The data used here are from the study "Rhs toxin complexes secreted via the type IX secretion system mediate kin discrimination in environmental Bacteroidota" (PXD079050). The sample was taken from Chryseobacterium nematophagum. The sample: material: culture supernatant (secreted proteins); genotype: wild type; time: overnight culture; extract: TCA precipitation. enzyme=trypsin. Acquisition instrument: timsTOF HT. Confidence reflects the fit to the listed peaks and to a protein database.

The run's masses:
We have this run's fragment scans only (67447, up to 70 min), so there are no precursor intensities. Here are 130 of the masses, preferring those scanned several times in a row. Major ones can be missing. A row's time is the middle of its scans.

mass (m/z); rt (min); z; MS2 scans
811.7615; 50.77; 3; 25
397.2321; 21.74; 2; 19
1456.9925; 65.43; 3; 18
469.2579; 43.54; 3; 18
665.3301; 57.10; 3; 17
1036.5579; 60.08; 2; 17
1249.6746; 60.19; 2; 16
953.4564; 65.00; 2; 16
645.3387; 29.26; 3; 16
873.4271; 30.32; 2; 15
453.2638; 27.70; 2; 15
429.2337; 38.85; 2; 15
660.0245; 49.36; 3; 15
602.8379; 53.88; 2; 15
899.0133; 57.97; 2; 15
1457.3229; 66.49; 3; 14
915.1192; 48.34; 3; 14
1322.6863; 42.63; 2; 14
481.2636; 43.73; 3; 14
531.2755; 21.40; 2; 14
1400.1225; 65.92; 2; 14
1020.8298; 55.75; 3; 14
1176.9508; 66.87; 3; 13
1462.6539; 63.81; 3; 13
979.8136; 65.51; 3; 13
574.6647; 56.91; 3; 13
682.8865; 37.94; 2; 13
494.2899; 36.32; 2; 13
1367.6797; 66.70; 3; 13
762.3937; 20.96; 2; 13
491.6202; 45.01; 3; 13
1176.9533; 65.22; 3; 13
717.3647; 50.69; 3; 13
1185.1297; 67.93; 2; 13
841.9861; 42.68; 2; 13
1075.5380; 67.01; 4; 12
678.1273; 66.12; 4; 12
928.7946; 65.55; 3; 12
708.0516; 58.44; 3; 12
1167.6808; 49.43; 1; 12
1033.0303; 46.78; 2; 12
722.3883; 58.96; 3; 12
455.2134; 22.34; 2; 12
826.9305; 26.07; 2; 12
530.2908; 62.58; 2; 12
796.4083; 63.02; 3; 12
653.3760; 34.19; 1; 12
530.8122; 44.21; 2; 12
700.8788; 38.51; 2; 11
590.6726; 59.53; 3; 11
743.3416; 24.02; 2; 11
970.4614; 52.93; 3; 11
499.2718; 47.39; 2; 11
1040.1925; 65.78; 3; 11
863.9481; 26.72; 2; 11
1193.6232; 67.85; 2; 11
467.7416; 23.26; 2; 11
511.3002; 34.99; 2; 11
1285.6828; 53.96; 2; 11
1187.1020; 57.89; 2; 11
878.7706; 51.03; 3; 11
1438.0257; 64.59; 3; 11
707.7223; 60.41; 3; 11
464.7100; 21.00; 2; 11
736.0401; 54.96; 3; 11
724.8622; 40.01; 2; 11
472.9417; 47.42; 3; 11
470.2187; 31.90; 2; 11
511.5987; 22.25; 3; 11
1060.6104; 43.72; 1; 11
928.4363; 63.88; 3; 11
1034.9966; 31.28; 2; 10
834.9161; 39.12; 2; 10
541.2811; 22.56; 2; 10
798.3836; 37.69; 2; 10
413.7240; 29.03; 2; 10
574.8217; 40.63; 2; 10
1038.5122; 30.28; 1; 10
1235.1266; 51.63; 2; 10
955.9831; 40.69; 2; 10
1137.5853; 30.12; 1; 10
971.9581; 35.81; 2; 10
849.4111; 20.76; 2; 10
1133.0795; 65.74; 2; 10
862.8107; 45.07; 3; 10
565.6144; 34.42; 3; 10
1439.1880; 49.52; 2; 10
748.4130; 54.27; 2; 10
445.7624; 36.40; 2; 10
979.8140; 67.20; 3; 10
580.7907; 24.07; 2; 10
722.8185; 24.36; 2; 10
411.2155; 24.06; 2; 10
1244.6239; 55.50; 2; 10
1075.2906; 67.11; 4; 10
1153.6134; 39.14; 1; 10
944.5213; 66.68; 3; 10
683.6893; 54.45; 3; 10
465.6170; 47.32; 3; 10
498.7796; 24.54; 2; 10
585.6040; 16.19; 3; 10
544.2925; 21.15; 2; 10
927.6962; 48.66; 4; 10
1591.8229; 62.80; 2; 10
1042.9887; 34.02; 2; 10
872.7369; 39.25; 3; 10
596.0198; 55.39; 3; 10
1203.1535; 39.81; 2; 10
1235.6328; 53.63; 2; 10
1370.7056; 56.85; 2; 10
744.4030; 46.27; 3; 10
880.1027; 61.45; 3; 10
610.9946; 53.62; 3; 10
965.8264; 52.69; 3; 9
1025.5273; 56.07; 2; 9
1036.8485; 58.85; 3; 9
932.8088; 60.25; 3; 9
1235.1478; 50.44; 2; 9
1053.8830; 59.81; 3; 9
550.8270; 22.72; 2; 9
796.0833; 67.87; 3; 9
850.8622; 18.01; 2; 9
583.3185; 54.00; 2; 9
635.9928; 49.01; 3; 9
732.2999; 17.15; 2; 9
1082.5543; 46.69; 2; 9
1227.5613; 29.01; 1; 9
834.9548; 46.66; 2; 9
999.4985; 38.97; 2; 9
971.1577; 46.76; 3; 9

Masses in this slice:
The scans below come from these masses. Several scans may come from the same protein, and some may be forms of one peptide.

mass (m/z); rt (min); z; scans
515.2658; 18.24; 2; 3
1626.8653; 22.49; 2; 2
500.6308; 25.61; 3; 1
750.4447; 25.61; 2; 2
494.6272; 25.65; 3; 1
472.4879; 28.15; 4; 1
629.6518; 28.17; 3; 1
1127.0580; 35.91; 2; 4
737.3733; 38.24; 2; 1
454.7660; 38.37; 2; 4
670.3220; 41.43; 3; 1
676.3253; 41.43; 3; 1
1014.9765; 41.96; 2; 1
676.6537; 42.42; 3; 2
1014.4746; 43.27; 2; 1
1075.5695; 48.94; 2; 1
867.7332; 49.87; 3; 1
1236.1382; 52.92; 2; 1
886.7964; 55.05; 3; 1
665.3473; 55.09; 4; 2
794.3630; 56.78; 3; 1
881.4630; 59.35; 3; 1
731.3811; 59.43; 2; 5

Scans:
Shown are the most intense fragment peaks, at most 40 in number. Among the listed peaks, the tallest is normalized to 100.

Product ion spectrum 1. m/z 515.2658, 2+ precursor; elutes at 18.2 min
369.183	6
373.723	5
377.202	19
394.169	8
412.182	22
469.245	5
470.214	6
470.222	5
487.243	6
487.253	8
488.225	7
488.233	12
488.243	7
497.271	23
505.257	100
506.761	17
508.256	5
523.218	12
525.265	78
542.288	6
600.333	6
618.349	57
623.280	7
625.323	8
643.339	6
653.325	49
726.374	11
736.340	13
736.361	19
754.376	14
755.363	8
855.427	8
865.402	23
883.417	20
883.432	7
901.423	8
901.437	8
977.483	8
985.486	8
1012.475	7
Best hit: [Gln->pyro-Glu]-QGDKIQTEK [very high]
Protein: T9SS C-terminal target domain-containing protein (D1632_01190, A0A3M7LDK6)
Ions assigned: 505.257: y_4 | 525.265: b_5 | 618.349: y_5 | 653.325: b_6 | 497.271: a_5 | 865.402: b_8-H2O | 412.182: b_4 | 883.417: b_8 | 736.361: b_7-H2O | 377.202: y_3 | 754.376: b_7 | 488.233: y_4-NH3 | 726.374: a_7 | 487.253: y_4-H2O | 394.169: b_4-H2O | 600.333: y_5-H2O | 373.723: y_6++

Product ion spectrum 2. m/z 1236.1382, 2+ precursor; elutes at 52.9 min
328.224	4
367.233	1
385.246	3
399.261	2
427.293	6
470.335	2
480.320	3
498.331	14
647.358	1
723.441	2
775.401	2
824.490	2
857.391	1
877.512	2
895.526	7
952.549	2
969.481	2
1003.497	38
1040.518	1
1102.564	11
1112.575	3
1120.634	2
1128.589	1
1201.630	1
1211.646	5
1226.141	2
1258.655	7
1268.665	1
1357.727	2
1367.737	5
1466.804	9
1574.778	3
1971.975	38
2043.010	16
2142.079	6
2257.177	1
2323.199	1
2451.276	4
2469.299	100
Best hit: unassigned
Part of the spectrum fits: TLIVAPQTAGC[Carbamidomethyl]VGVVPMQC[Carbamidomethyl]LQVK (2+, m/z 1235.14): 328.224: b_3 | 427.293: b_4 | 498.331: b_5 | 647.358: y_5 | 723.441: b_7 | 824.490: b_8 | 895.526: b_9 | 952.549: b_10 | 1112.575: b_11 | 1211.646: b_12 | 1268.665: b_13 | 1357.727: y_12 | 1367.737: b_14 | 1466.804: b_15 | 1574.778: y_14 | 1971.975: y_18 | 2043.010: y_19 | 2142.079: y_20 | 2323.199: b_22

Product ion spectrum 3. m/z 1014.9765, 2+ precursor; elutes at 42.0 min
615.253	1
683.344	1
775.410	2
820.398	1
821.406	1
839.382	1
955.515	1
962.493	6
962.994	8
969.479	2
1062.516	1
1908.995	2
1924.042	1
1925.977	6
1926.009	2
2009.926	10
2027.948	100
Best hit: QFMTSEQ[Deamidated]LLEHWQGHR at M+1 [very low]; alternatively Q[Deamidated]FMTSEQLLEHWQGHR at M+1 [very low]
Protein: Damage-inducible protein DinB (D1632_06835, A0A3M7LCU8), if the peptide is right
Ions assigned, taking the likeliest candidate: 2027.948: p | 683.344: y_5 | 1062.516: y_8 | 821.406: y_6 13C | 820.398: y_6

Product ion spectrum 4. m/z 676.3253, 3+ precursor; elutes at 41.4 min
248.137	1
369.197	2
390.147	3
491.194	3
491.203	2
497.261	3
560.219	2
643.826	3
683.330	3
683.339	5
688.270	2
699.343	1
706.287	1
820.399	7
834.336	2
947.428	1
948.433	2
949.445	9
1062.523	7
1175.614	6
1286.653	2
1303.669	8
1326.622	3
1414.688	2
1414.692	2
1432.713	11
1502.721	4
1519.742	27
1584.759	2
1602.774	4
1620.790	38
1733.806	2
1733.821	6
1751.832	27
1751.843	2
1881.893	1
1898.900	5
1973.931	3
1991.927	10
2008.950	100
Best hit: QFMTSEQLLEHWQGHR [very high]
Protein: Damage-inducible protein DinB (D1632_06835, A0A3M7LCU8)
Ions assigned: 1620.790: y_13 | 1751.832: y_14 | 1519.742: y_12 | 1432.713: y_11 | 949.445: y_7 | 1303.669: y_10 | 1062.523: y_8 | 820.399: y_6 | 1175.614: y_9 | 1733.821: y_14-H2O | 1898.900: y_15 | 683.339: y_5 | 1602.774: y_13-H2O | 1502.721: y_12-NH3 | 497.261: y_4 | 390.147: b_3-NH3 | 643.826: y_10-NH3++ | 1326.622: b_11-H2O | 491.194: b_4-NH3 | 369.197: y_3 | 1286.653: y_10-NH3 | 1414.692: y_11-H2O | 248.137: a_2 | 947.428: b_8-H2O | 706.287: b_6-H2O

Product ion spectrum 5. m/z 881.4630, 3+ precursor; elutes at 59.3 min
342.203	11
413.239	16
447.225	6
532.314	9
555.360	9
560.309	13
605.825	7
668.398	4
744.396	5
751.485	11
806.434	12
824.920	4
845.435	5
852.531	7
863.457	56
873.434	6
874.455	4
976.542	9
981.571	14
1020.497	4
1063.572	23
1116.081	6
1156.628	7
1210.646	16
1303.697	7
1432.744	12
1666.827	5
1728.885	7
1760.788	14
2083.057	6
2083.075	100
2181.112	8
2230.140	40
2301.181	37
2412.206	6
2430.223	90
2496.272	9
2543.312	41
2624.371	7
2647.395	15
Best hit: VIEAFPEKELFEFSIGGMRPFAK [very high]
Protein: Damage-inducible protein DinB (D1632_06835, A0A3M7LCU8)
Ions assigned: 2083.075: y_18 | 2430.223: y_21 | 863.457: y_8 | 2543.312: y_22 | 2230.140: y_19 | 2301.181: y_20 | 1063.572: y_10 | 413.239: b_4 | 1210.646: y_11 | 560.309: b_5 | 1432.744: b_12 | 806.434: y_7 | 342.203: b_3 | 2496.272: b_22 | 976.542: y_9 | 532.314: a_5 | 2181.112: b_19 | 1156.628: b_10 | 1728.885: y_15 | 605.825: y_11++ | 1303.697: b_11 | 2412.206: y_21-H2O | 1666.827: b_14 | 744.396: int. PEKELF | 824.920: b_14-H2O++
Looks chimeric with: LLVIDNIETPVPGLIR (2+, m/z 881.53): 555.360: y_5 | 668.398: b_6 | 751.485: y_7 | 852.531: y_8 | 981.571: y_9

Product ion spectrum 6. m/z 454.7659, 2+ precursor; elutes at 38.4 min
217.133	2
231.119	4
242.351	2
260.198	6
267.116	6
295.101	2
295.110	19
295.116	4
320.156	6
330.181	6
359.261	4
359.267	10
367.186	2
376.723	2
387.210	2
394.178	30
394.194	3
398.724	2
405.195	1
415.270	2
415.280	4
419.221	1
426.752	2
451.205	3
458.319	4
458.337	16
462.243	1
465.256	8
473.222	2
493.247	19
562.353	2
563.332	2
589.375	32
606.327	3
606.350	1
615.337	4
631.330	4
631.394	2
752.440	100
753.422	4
Best hit: GVYMVVIK [very high]
Protein: T9SS C-terminal target domain-containing protein (D1632_01190, A0A3M7LDK6)
Ions assigned: 752.440: y_6 | 589.375: y_5 | 394.178: int. VYM | 493.247: int. VYMV | 295.110: int. YM | 458.337: y_4 | 359.267: y_3 | 260.198: y_2 | 267.116: int. YM-CO | 320.156: b_3 | 631.330: b_6-H2O | 231.119: int. MV | 451.205: b_4 | 376.723: y_6++

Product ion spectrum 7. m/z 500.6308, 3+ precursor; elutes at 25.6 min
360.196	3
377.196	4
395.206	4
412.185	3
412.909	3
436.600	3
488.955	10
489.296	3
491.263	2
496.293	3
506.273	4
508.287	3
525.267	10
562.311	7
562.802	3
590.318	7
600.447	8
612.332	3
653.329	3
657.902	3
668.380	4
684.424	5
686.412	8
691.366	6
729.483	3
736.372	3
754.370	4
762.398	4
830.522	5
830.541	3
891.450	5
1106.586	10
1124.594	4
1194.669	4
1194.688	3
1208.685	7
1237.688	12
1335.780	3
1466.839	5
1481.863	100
Best hit: QGDKIQTEKLIVK [high]
Protein: T9SS C-terminal target domain-containing protein (D1632_01190, A0A3M7LDK6)
Ions assigned: 1237.688: b_11-NH3 | 525.267: b_5-NH3 | 600.447: y_5 | 686.412: y_12++ | 562.311: b_10-H2O++ | 668.380: b_12-H2O++ | 1124.594: b_10-NH3 | 754.370: b_7-NH3 | 377.196: b_7-H2O++ | 830.541: y_7 | 729.483: y_6 | 1335.780: b_12-H2O | 562.802: b_10-NH3++ | 657.902: y_11++ | 412.185: b_4-NH3 | 653.329: b_6-NH3
Looks chimeric with: KEHLVEATNTEVK (3+, m/z 499.93): 395.206: b_3 | 508.287: b_4 | 590.318: y_5 | 762.398: y_7

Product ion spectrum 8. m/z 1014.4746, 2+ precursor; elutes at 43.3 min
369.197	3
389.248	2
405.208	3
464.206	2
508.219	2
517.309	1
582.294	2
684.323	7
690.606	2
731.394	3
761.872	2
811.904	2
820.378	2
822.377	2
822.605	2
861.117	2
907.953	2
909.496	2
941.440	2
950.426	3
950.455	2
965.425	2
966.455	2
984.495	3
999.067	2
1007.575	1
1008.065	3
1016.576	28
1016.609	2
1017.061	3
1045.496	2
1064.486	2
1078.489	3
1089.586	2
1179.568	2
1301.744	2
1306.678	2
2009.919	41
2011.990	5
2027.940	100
Relative to scan 4, this peptide measures about 0.98 Da heavier. Shared peaks include scan 4's y_3. Shifted by that mass: scan 4's y_5 to 684.323, y_7 to 950.426.
Best hit: QFMTSEQLLEHWQ[Deamidated]GHR [moderate]
Protein: Damage-inducible protein DinB (D1632_06835, A0A3M7LCU8), if the peptide is right
Ions assigned: 2027.940: p | 684.323: y_5 | 950.426: y_7 | 369.197: y_3 | 965.425: b_8 | 950.455: y_15++ | 1045.496: y_8-H2O | 941.440: y_15-H2O++ | 508.219: b_4

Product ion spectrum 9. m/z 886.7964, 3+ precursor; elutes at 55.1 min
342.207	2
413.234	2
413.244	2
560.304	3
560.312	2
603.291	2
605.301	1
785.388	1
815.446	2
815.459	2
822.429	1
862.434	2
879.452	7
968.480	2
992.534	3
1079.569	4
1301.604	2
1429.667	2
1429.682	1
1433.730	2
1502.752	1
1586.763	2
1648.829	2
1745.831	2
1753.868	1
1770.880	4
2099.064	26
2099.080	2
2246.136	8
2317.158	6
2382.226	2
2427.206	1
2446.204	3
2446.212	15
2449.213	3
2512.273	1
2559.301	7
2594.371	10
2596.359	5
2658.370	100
Relative to scan 5, this peptide measures about 16.00 Da heavier. Shared peaks include scan 5's b_3, b_4 and b_5. Moved by the same mass: scan 5's b_22 to 2512.273, y_7 to 822.429, y_8 to 879.452, y_9 to 992.534, y_10 to 1079.569.
Best hit: VIEAFPEKELFEFSIGGM[Oxidation]RPFAK [very high]
Protein: Damage-inducible protein DinB (D1632_06835, A0A3M7LCU8)
Ions assigned: 2658.370: p | 2099.064: y_18 | 2446.212: y_21 | 2246.136: y_19 | 2559.301: y_22 | 879.452: y_8 | 2317.158: y_20 | 1079.569: y_10 | 992.534: y_9 | 560.304: b_5 | 413.244: b_4 | 1648.829: b_14-H2O | 2382.226: y_21-CH4SO | 862.434: y_8-NH3 | 815.459: y_8-CH4SO | 342.207: b_3 | 2512.273: b_22 | 1502.752: y_13 | 605.301: y_11-NH3++ | 822.429: y_7

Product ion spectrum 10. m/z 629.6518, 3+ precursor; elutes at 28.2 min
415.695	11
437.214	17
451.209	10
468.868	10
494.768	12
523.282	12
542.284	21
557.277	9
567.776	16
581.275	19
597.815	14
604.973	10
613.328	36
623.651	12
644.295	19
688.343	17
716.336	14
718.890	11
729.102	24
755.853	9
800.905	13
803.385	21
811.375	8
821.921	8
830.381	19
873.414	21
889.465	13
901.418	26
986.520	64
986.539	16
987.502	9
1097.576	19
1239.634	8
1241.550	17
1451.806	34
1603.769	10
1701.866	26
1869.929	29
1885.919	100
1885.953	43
Best hit: GQTDKYHAPYIAHVMR [very high]
Protein: Phosphohydrolase (D1632_10415, A0A3M7LCP6)
Ions assigned: 986.520: y_8 | 613.328: y_5 | 901.418: b_8 | 1701.866: y_14 | 542.284: y_4 | 581.275: b_10++ | 830.381: b_7 | 597.815: y_10++ | 800.905: y_13++ | 889.465: y_7 | 623.651: p-H2O+++ | 415.695: b_7++ | 451.209: b_8++

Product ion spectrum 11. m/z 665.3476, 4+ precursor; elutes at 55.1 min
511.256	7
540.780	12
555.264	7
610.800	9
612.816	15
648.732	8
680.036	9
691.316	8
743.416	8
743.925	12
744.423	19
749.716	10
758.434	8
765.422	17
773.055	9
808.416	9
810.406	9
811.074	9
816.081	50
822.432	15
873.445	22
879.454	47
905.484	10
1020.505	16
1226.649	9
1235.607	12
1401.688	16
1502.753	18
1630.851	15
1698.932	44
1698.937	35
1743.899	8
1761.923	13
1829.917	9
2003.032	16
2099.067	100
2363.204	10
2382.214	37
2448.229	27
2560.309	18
Same neutral mass as scan 9, in a different charge state and at about the same time. Shared peaks include scan 9's y_7, y_8, y_13 and y_18.
Best hit: VIEAFPEKELFEFSIGGM[Oxidation]RPFAK [high]
Protein: Damage-inducible protein DinB (D1632_06835, A0A3M7LCU8)
Ions assigned: 2099.067: y_18 | 816.081: y_21+++ | 879.454: y_8 | 2382.214: y_21-CH4SO | 1502.753: y_13 | 765.422: y_6 | 822.432: y_7 | 1761.923: b_15-H2O | 1226.649: y_11 | 808.416: y_14++ | 773.055: y_20+++ | 758.434: y_7-CH4SO

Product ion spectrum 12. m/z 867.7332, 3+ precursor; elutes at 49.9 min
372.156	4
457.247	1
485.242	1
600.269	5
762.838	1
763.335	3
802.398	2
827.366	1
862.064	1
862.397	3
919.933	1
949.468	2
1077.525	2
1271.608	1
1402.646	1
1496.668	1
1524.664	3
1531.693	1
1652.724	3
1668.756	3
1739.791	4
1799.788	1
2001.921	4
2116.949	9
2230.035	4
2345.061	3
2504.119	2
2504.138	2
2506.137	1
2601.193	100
Best hit: no reliable match

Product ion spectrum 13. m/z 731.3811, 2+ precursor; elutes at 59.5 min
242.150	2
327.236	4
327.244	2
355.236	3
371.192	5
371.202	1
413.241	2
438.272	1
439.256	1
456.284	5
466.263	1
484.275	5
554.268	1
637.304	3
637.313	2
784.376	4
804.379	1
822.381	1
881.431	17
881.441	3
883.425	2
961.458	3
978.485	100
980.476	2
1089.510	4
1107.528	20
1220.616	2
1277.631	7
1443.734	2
Best hit: ALGIEPPFFWER [very high]
Protein: Damage-inducible protein DinB (D1632_06835, A0A3M7LCU8)
Ions assigned: 978.485: y_7 | 1107.528: y_8 | 881.431: y_6 | 1277.631: y_10 | 484.275: b_5 | 456.284: a_5 | 784.376: y_5 | 1089.510: y_8-H2O | 355.236: b_4 | 961.458: y_7-NH3 | 1220.616: y_9 | 637.313: y_4 | 242.150: b_3 | 413.241: int. LGIE | 466.263: b_5-H2O | 554.268: y_8++

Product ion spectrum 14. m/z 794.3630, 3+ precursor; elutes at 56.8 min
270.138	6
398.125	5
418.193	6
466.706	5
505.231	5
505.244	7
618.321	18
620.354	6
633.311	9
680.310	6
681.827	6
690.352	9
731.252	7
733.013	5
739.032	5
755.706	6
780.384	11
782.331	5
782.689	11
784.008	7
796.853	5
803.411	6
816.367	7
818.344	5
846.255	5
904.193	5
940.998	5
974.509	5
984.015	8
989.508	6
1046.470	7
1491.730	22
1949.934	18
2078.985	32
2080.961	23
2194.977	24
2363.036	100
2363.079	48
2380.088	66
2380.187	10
Best hit: WDEETDIIN[Deamidated]HYFAQISENR [very low]; alternatively WDEETDIINHYFAQ[Deamidated]ISENR [very low]; alternatively WDEETDIINHYFAQISENR at M+1 [very low]
Protein: Damage-inducible protein DinB (D1632_06835, A0A3M7LCU8), if the peptide is right
Ions assigned, taking the likeliest candidate: 2194.977: y_18 | 618.321: y_5 | 803.411: y_13++ | 505.231: y_4 | 818.344: b_13++

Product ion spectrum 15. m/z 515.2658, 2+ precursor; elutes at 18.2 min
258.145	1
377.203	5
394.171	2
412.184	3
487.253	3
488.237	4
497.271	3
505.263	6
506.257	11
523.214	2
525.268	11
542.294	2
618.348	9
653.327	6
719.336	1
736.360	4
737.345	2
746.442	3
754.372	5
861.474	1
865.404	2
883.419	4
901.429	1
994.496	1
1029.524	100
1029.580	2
Same precursor as scan 1 and at about the same time. Shared peaks include that scan's b_4, b_5, b_6, b_7, b_8, y_3, y_4 and y_5.
Best hit: [Gln->pyro-Glu]-QGDKIQTEK [very high]
Protein: T9SS C-terminal target domain-containing protein (D1632_01190, A0A3M7LDK6)
Ions assigned: 1029.524: p | 506.257: p-H2O++ | 525.268: b_5 | 618.348: y_5 | 505.263: y_4 | 653.327: b_6 | 377.203: y_3 | 754.372: b_7 | 736.360: b_7-H2O | 883.419: b_8 | 488.237: y_4-NH3 | 412.184: b_4 | 497.271: a_5 | 746.442: y_6 | 487.253: y_4-H2O | 394.171: b_4-H2O | 865.404: b_8-H2O | 737.345: b_7-NH3 | 861.474: y_7 | 258.145: y_2-H2O

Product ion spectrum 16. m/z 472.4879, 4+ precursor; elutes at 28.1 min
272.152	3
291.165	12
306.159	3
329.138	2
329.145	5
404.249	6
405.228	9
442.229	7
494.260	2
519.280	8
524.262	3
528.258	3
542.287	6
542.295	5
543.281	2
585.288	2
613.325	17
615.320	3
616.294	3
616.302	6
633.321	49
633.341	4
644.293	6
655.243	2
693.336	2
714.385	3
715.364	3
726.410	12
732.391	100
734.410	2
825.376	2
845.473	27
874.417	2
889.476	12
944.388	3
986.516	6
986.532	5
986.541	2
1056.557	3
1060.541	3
Same neutral mass as scan 10, in a different charge state and at about the same time. Recurring here: scan 10's y_4, y_5, y_7 and y_8.
Best hit: GQTDKYHAPYIAHVMR [high]
Protein: Phosphohydrolase (D1632_10415, A0A3M7LCP6)
Ions assigned: 613.325: y_5 | 726.410: y_6 | 889.476: y_7 | 405.228: y_3 | 542.287: y_4 | 986.532: y_8 | 306.159: y_2
Looks chimeric with: VLVNDISGK (2+, m/z 472.77): 291.165: y_3 | 404.249: y_4 | 519.280: y_5 | 633.321: y_6 | 732.391: y_7 | 845.473: y_8

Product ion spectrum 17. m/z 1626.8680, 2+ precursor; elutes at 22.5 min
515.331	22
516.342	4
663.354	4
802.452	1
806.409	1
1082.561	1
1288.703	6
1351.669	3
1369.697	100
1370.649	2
Best hit: no peptide assigned

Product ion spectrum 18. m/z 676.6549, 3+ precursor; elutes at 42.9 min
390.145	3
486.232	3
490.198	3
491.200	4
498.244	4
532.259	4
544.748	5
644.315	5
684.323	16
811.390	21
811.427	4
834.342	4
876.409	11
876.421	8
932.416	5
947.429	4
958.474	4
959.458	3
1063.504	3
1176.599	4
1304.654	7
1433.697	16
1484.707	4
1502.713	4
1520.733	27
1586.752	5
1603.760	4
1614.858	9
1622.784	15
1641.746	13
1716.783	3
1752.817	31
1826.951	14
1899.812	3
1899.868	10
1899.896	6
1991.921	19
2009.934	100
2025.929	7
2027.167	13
Relative to scan 4, the neutral mass is about 0.99 Da heavier. Moved by the same mass: scan 4's y_4 to 498.244, y_5 to 684.323, y_8 to 1063.504, y_9 to 1176.599, y_10 to 1304.654.
Best hit: QFMTSEQLLEHWQ[Deamidated]GHR [high]
Protein: Damage-inducible protein DinB (D1632_06835, A0A3M7LCU8)
Ions assigned: 1752.817: y_14 | 1520.733: y_12 | 811.390: y_13++ | 684.323: y_5 | 1433.697: y_11 | 1641.746: b_13-H2O | 1899.868: y_15 | 1304.654: y_10 | 644.315: y_10-NH3++ | 932.416: y_7-H2O | 834.342: b_7-H2O | 1176.599: y_9 | 1502.713: y_12-H2O | 1603.760: y_13-H2O | 498.244: y_4 | 532.259: y_8++ | 947.429: b_8-H2O | 491.200: b_4-NH3 | 1716.783: b_14 | 1063.504: y_8 | 390.145: b_3-NH3

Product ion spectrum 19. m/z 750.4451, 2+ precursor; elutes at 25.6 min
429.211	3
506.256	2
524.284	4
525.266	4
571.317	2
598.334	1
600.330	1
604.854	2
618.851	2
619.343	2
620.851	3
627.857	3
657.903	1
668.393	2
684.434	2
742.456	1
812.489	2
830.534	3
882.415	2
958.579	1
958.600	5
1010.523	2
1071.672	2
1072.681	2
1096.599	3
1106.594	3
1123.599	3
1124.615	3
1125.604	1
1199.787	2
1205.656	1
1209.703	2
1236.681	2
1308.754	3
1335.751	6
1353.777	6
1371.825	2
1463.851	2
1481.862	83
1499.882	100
Best hit: QGDKIQTEKLIVK [very high]
Protein: T9SS C-terminal target domain-containing protein (D1632_01190, A0A3M7LDK6)
Ions assigned: 1499.882: p | 1335.751: b_12-H2O | 1353.777: b_12 | 958.600: y_8 | 525.266: b_5-NH3 | 524.284: b_5-H2O | 627.857: b_11++ | 830.534: y_7 | 429.211: b_4 | 1123.599: b_10-H2O | 1371.825: y_12 | 1010.523: b_9-H2O | 571.317: b_10++ | 1072.681: y_9 13C | 618.851: b_11-H2O++ | 619.343: b_11-NH3++ | 1199.787: y_10 | 506.256: b_9-NH3++ | 1071.672: y_9 | 668.393: b_12-H2O++ | 657.903: y_11++

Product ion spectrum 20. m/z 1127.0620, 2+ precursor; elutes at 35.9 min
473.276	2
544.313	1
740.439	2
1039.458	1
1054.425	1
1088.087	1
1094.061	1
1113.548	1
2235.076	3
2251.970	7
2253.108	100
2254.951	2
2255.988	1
Best hit: GIVDKNIEAYNEESFAPQTK [low]
Protein: Damage-inducible protein DinB (D1632_06835, A0A3M7LCU8), if the peptide is right
Ions assigned: 2253.108: p | 473.276: y_4 | 740.439: b_7 | 544.313: y_5

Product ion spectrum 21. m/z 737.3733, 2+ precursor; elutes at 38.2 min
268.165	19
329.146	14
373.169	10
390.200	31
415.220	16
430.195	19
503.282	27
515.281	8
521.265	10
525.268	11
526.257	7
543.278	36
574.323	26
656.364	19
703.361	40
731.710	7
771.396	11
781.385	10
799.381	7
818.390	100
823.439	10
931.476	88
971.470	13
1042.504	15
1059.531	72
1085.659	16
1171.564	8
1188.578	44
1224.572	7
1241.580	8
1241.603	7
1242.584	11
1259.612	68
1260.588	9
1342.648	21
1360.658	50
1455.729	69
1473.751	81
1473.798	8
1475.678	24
Best hit: ITAEQLDEAINEK [very high]
Protein: Aminotransferase (D1632_09935, A0A3M7LAW1)
Ions assigned: 818.390: y_7 | 931.476: y_8 | 1473.751: p | 1059.531: y_9 | 1259.612: y_11 | 1360.658: y_12 | 1188.578: y_10 | 703.361: y_6 | 543.278: b_5 | 390.200: y_3 | 503.282: y_4 | 574.323: y_5 | 1342.648: y_12-H2O | 268.165: b_3-H2O | 430.195: int. TAEQ | 656.364: b_6 | 415.220: b_4 | 1042.504: y_9-NH3 | 329.146: int. AEQ | 971.470: b_9 | 771.396: b_7 | 1242.584: y_11-NH3 | 525.268: b_5-H2O | 373.169: y_3-NH3 | 521.265: y_9-H2O++ | 1171.564: y_10-NH3 | 515.281: a_5 | 1241.603: y_11-H2O | 526.257: b_5-NH3

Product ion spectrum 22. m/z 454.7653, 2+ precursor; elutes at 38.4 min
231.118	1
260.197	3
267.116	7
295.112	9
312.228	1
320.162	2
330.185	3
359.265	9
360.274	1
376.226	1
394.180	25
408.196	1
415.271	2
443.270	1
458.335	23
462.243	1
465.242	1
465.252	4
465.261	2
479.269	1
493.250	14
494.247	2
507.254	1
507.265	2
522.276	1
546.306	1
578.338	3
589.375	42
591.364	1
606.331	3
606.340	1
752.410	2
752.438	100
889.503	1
The same precursor as scan 6 and at about the same time. Recurring here: scan 6's b_3, y_2, y_3, y_4, y_5 and y_6.
Best hit: GVYMVVIK [very high]
Protein: T9SS C-terminal target domain-containing protein (D1632_01190, A0A3M7LDK6)
Ions assigned: 752.438: y_6 | 589.375: y_5 | 394.180: int. VYM | 458.335: y_4 | 493.250: int. VYMV | 295.112: int. YM | 359.265: y_3 | 267.116: int. YM-CO | 260.197: y_2 | 330.185: int. MVV | 320.162: b_3 | 443.270: int. MVVI | 312.228: int. VVI | 231.118: int. MV

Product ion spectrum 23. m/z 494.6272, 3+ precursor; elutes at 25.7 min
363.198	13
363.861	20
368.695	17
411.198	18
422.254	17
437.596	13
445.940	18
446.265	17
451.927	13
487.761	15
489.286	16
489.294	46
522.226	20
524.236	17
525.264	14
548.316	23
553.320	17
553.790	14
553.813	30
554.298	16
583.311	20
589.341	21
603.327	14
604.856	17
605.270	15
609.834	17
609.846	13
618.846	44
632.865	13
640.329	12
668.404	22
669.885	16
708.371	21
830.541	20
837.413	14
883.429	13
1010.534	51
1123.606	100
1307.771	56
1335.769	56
Best hit: QGD[Dehydrated]KIQTEKLIVK [very low]; alternatively QGDKIQT[Dehydrated]EKLIVK [very low]; alternatively QGDKIQTE[Dehydrated]KLIVK [very low]
The fragments leave the site open.
Protein: T9SS C-terminal target domain-containing protein (D1632_01190, A0A3M7LDK6), if the peptide is right
Ions assigned, taking the likeliest candidate: 1123.606: b_10 | 1335.769: b_12 | 1307.771: a_12 | 1010.534: b_9 | 618.846: b_11++ | 668.404: y_12-H2O++ | 830.541: y_7 | 411.198: b_4 | 553.790: b_10-NH3++ | 609.846: b_11-H2O++

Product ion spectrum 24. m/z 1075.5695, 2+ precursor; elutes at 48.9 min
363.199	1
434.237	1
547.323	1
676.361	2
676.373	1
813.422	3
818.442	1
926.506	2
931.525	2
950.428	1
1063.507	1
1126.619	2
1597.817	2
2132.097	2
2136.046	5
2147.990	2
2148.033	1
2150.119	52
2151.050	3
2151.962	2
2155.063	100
Best hit: ALKNDYLIGVITGGNDEMVK [low]
Protein: 3-deoxy-D-manno-octulosonate 8-phosphate phosphatase (D1632_02070, A0A3M7LGS4), if the peptide is right
Ions assigned: 2150.119: p | 931.525: b_8 | 950.428: y_9 | 818.442: b_7 | 1063.507: y_10

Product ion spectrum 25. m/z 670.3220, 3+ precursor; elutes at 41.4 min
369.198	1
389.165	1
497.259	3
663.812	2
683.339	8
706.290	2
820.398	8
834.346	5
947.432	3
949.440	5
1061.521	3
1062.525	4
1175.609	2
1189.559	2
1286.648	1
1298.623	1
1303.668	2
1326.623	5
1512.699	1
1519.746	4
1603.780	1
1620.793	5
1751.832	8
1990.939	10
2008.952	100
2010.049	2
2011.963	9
Best hit: not identified

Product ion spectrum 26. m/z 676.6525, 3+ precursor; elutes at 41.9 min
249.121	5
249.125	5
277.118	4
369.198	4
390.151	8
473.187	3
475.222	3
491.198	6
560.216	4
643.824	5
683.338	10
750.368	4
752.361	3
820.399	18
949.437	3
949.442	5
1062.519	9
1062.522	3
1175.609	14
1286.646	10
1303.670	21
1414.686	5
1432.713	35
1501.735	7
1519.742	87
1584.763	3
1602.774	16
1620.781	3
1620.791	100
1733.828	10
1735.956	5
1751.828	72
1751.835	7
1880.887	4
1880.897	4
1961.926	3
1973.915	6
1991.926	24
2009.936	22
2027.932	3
Compared with scan 4, the neutral mass is about 0.98 Da heavier. Shared peaks include that scan's y_7, y_8, y_9, y_10, y_11, y_12, y_13 and y_14.
Best hit: Q[Deamidated]FMTSEQLLEHWQGHR [very high]
Protein: Damage-inducible protein DinB (D1632_06835, A0A3M7LCU8)
Ions assigned: 1620.791: y_13 | 1519.742: y_12 | 1751.828: y_14 | 1432.713: y_11 | 1303.670: y_10 | 820.399: y_6 | 1602.774: y_13-H2O | 1175.609: y_9 | 683.338: y_5 | 1733.828: y_14-H2O | 1286.646: y_10-NH3 | 390.151: b_3-H2O | 1501.735: y_12-H2O | 491.198: b_4-H2O | 643.824: y_10-NH3++ | 1414.686: y_11-H2O | 249.125: a_2 | 1880.887: y_15-H2O | 277.118: b_2 | 369.198: y_3 | 1062.522: y_8 | 2027.932: p | 949.437: y_7 | 475.222: y_7++

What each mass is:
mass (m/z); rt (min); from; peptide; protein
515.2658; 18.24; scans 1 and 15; [Gln->pyro-Glu]-QGDKIQTEK; T9SS C-terminal target domain-containing protein (A0A3M7LDK6)
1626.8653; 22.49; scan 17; no label; -
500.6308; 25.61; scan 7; QGDKIQTEKLIVK; T9SS C-terminal target domain-containing protein (A0A3M7LDK6)
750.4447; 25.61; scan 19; QGDKIQTEKLIVK; T9SS C-terminal target domain-containing protein (A0A3M7LDK6)
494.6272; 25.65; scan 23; QGD[Dehydrated]KIQTEKLIVK (only a guess); T9SS C-terminal target domain-containing protein (A0A3M7LDK6), if the peptide is right
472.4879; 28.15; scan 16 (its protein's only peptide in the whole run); GQTDKYHAPYIAHVMR; Phosphohydrolase (A0A3M7LCP6) (rests on one peptide)
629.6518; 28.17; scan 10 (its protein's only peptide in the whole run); GQTDKYHAPYIAHVMR; Phosphohydrolase (A0A3M7LCP6) (rests on one peptide)
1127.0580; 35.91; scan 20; GIVDKNIEAYNEESFAPQTK (uncertain); Damage-inducible protein DinB (A0A3M7LCU8), if the peptide is right
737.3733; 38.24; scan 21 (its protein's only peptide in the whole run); ITAEQLDEAINEK; Aminotransferase (A0A3M7LAW1) (rests on one peptide)
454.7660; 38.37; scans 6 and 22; GVYMVVIK; T9SS C-terminal target domain-containing protein (A0A3M7LDK6)
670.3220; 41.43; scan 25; no label; -
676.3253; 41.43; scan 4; QFMTSEQLLEHWQGHR; Damage-inducible protein DinB (A0A3M7LCU8)
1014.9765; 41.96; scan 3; QFMTSEQ[Deamidated]LLEHWQGHR at M+1 (only a guess); Damage-inducible protein DinB (A0A3M7LCU8), if the peptide is right
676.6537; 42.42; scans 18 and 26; Q[Deamidated]FMTSEQLLEHWQGHR; Damage-inducible protein DinB (A0A3M7LCU8)
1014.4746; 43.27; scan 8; QFMTSEQLLEHWQ[Deamidated]GHR (uncertain); Damage-inducible protein DinB (A0A3M7LCU8), if the peptide is right
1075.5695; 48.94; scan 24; ALKNDYLIGVITGGNDEMVK (uncertain); 3-deoxy-D-manno-octulosonate 8-phosphate phosphatase (A0A3M7LGS4), if the peptide is right
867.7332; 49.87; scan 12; no label; -
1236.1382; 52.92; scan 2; no label; -
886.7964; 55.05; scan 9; VIEAFPEKELFEFSIGGM[Oxidation]RPFAK; Damage-inducible protein DinB (A0A3M7LCU8)
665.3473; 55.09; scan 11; VIEAFPEKELFEFSIGGM[Oxidation]RPFAK; Damage-inducible protein DinB (A0A3M7LCU8)
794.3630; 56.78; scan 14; WDEETDIIN[Deamidated]HYFAQISENR (only a guess); Damage-inducible protein DinB (A0A3M7LCU8), if the peptide is right
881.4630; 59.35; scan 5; VIEAFPEKELFEFSIGGMRPFAK; Damage-inducible protein DinB (A0A3M7LCU8)
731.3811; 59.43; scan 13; ALGIEPPFFWER; Damage-inducible protein DinB (A0A3M7LCU8)

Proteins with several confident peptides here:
- Scans 1, 6, 7, 15, 19 and 22: 3 peptides of T9SS C-terminal target domain-containing protein (D1632_01190, A0A3M7LDK6). These scans cover residues 835-855 of its 855 residues. Scan 23 may belong here too.
- Scans 4, 5, 9, 11, 13, 18 and 26: 3 peptides of Damage-inducible protein DinB (D1632_06835, A0A3M7LCU8). These scans cover residues 10-25, 31-53 and 151-162 of its 163 residues. Scans 3, 8, 14 and 20 may belong here too.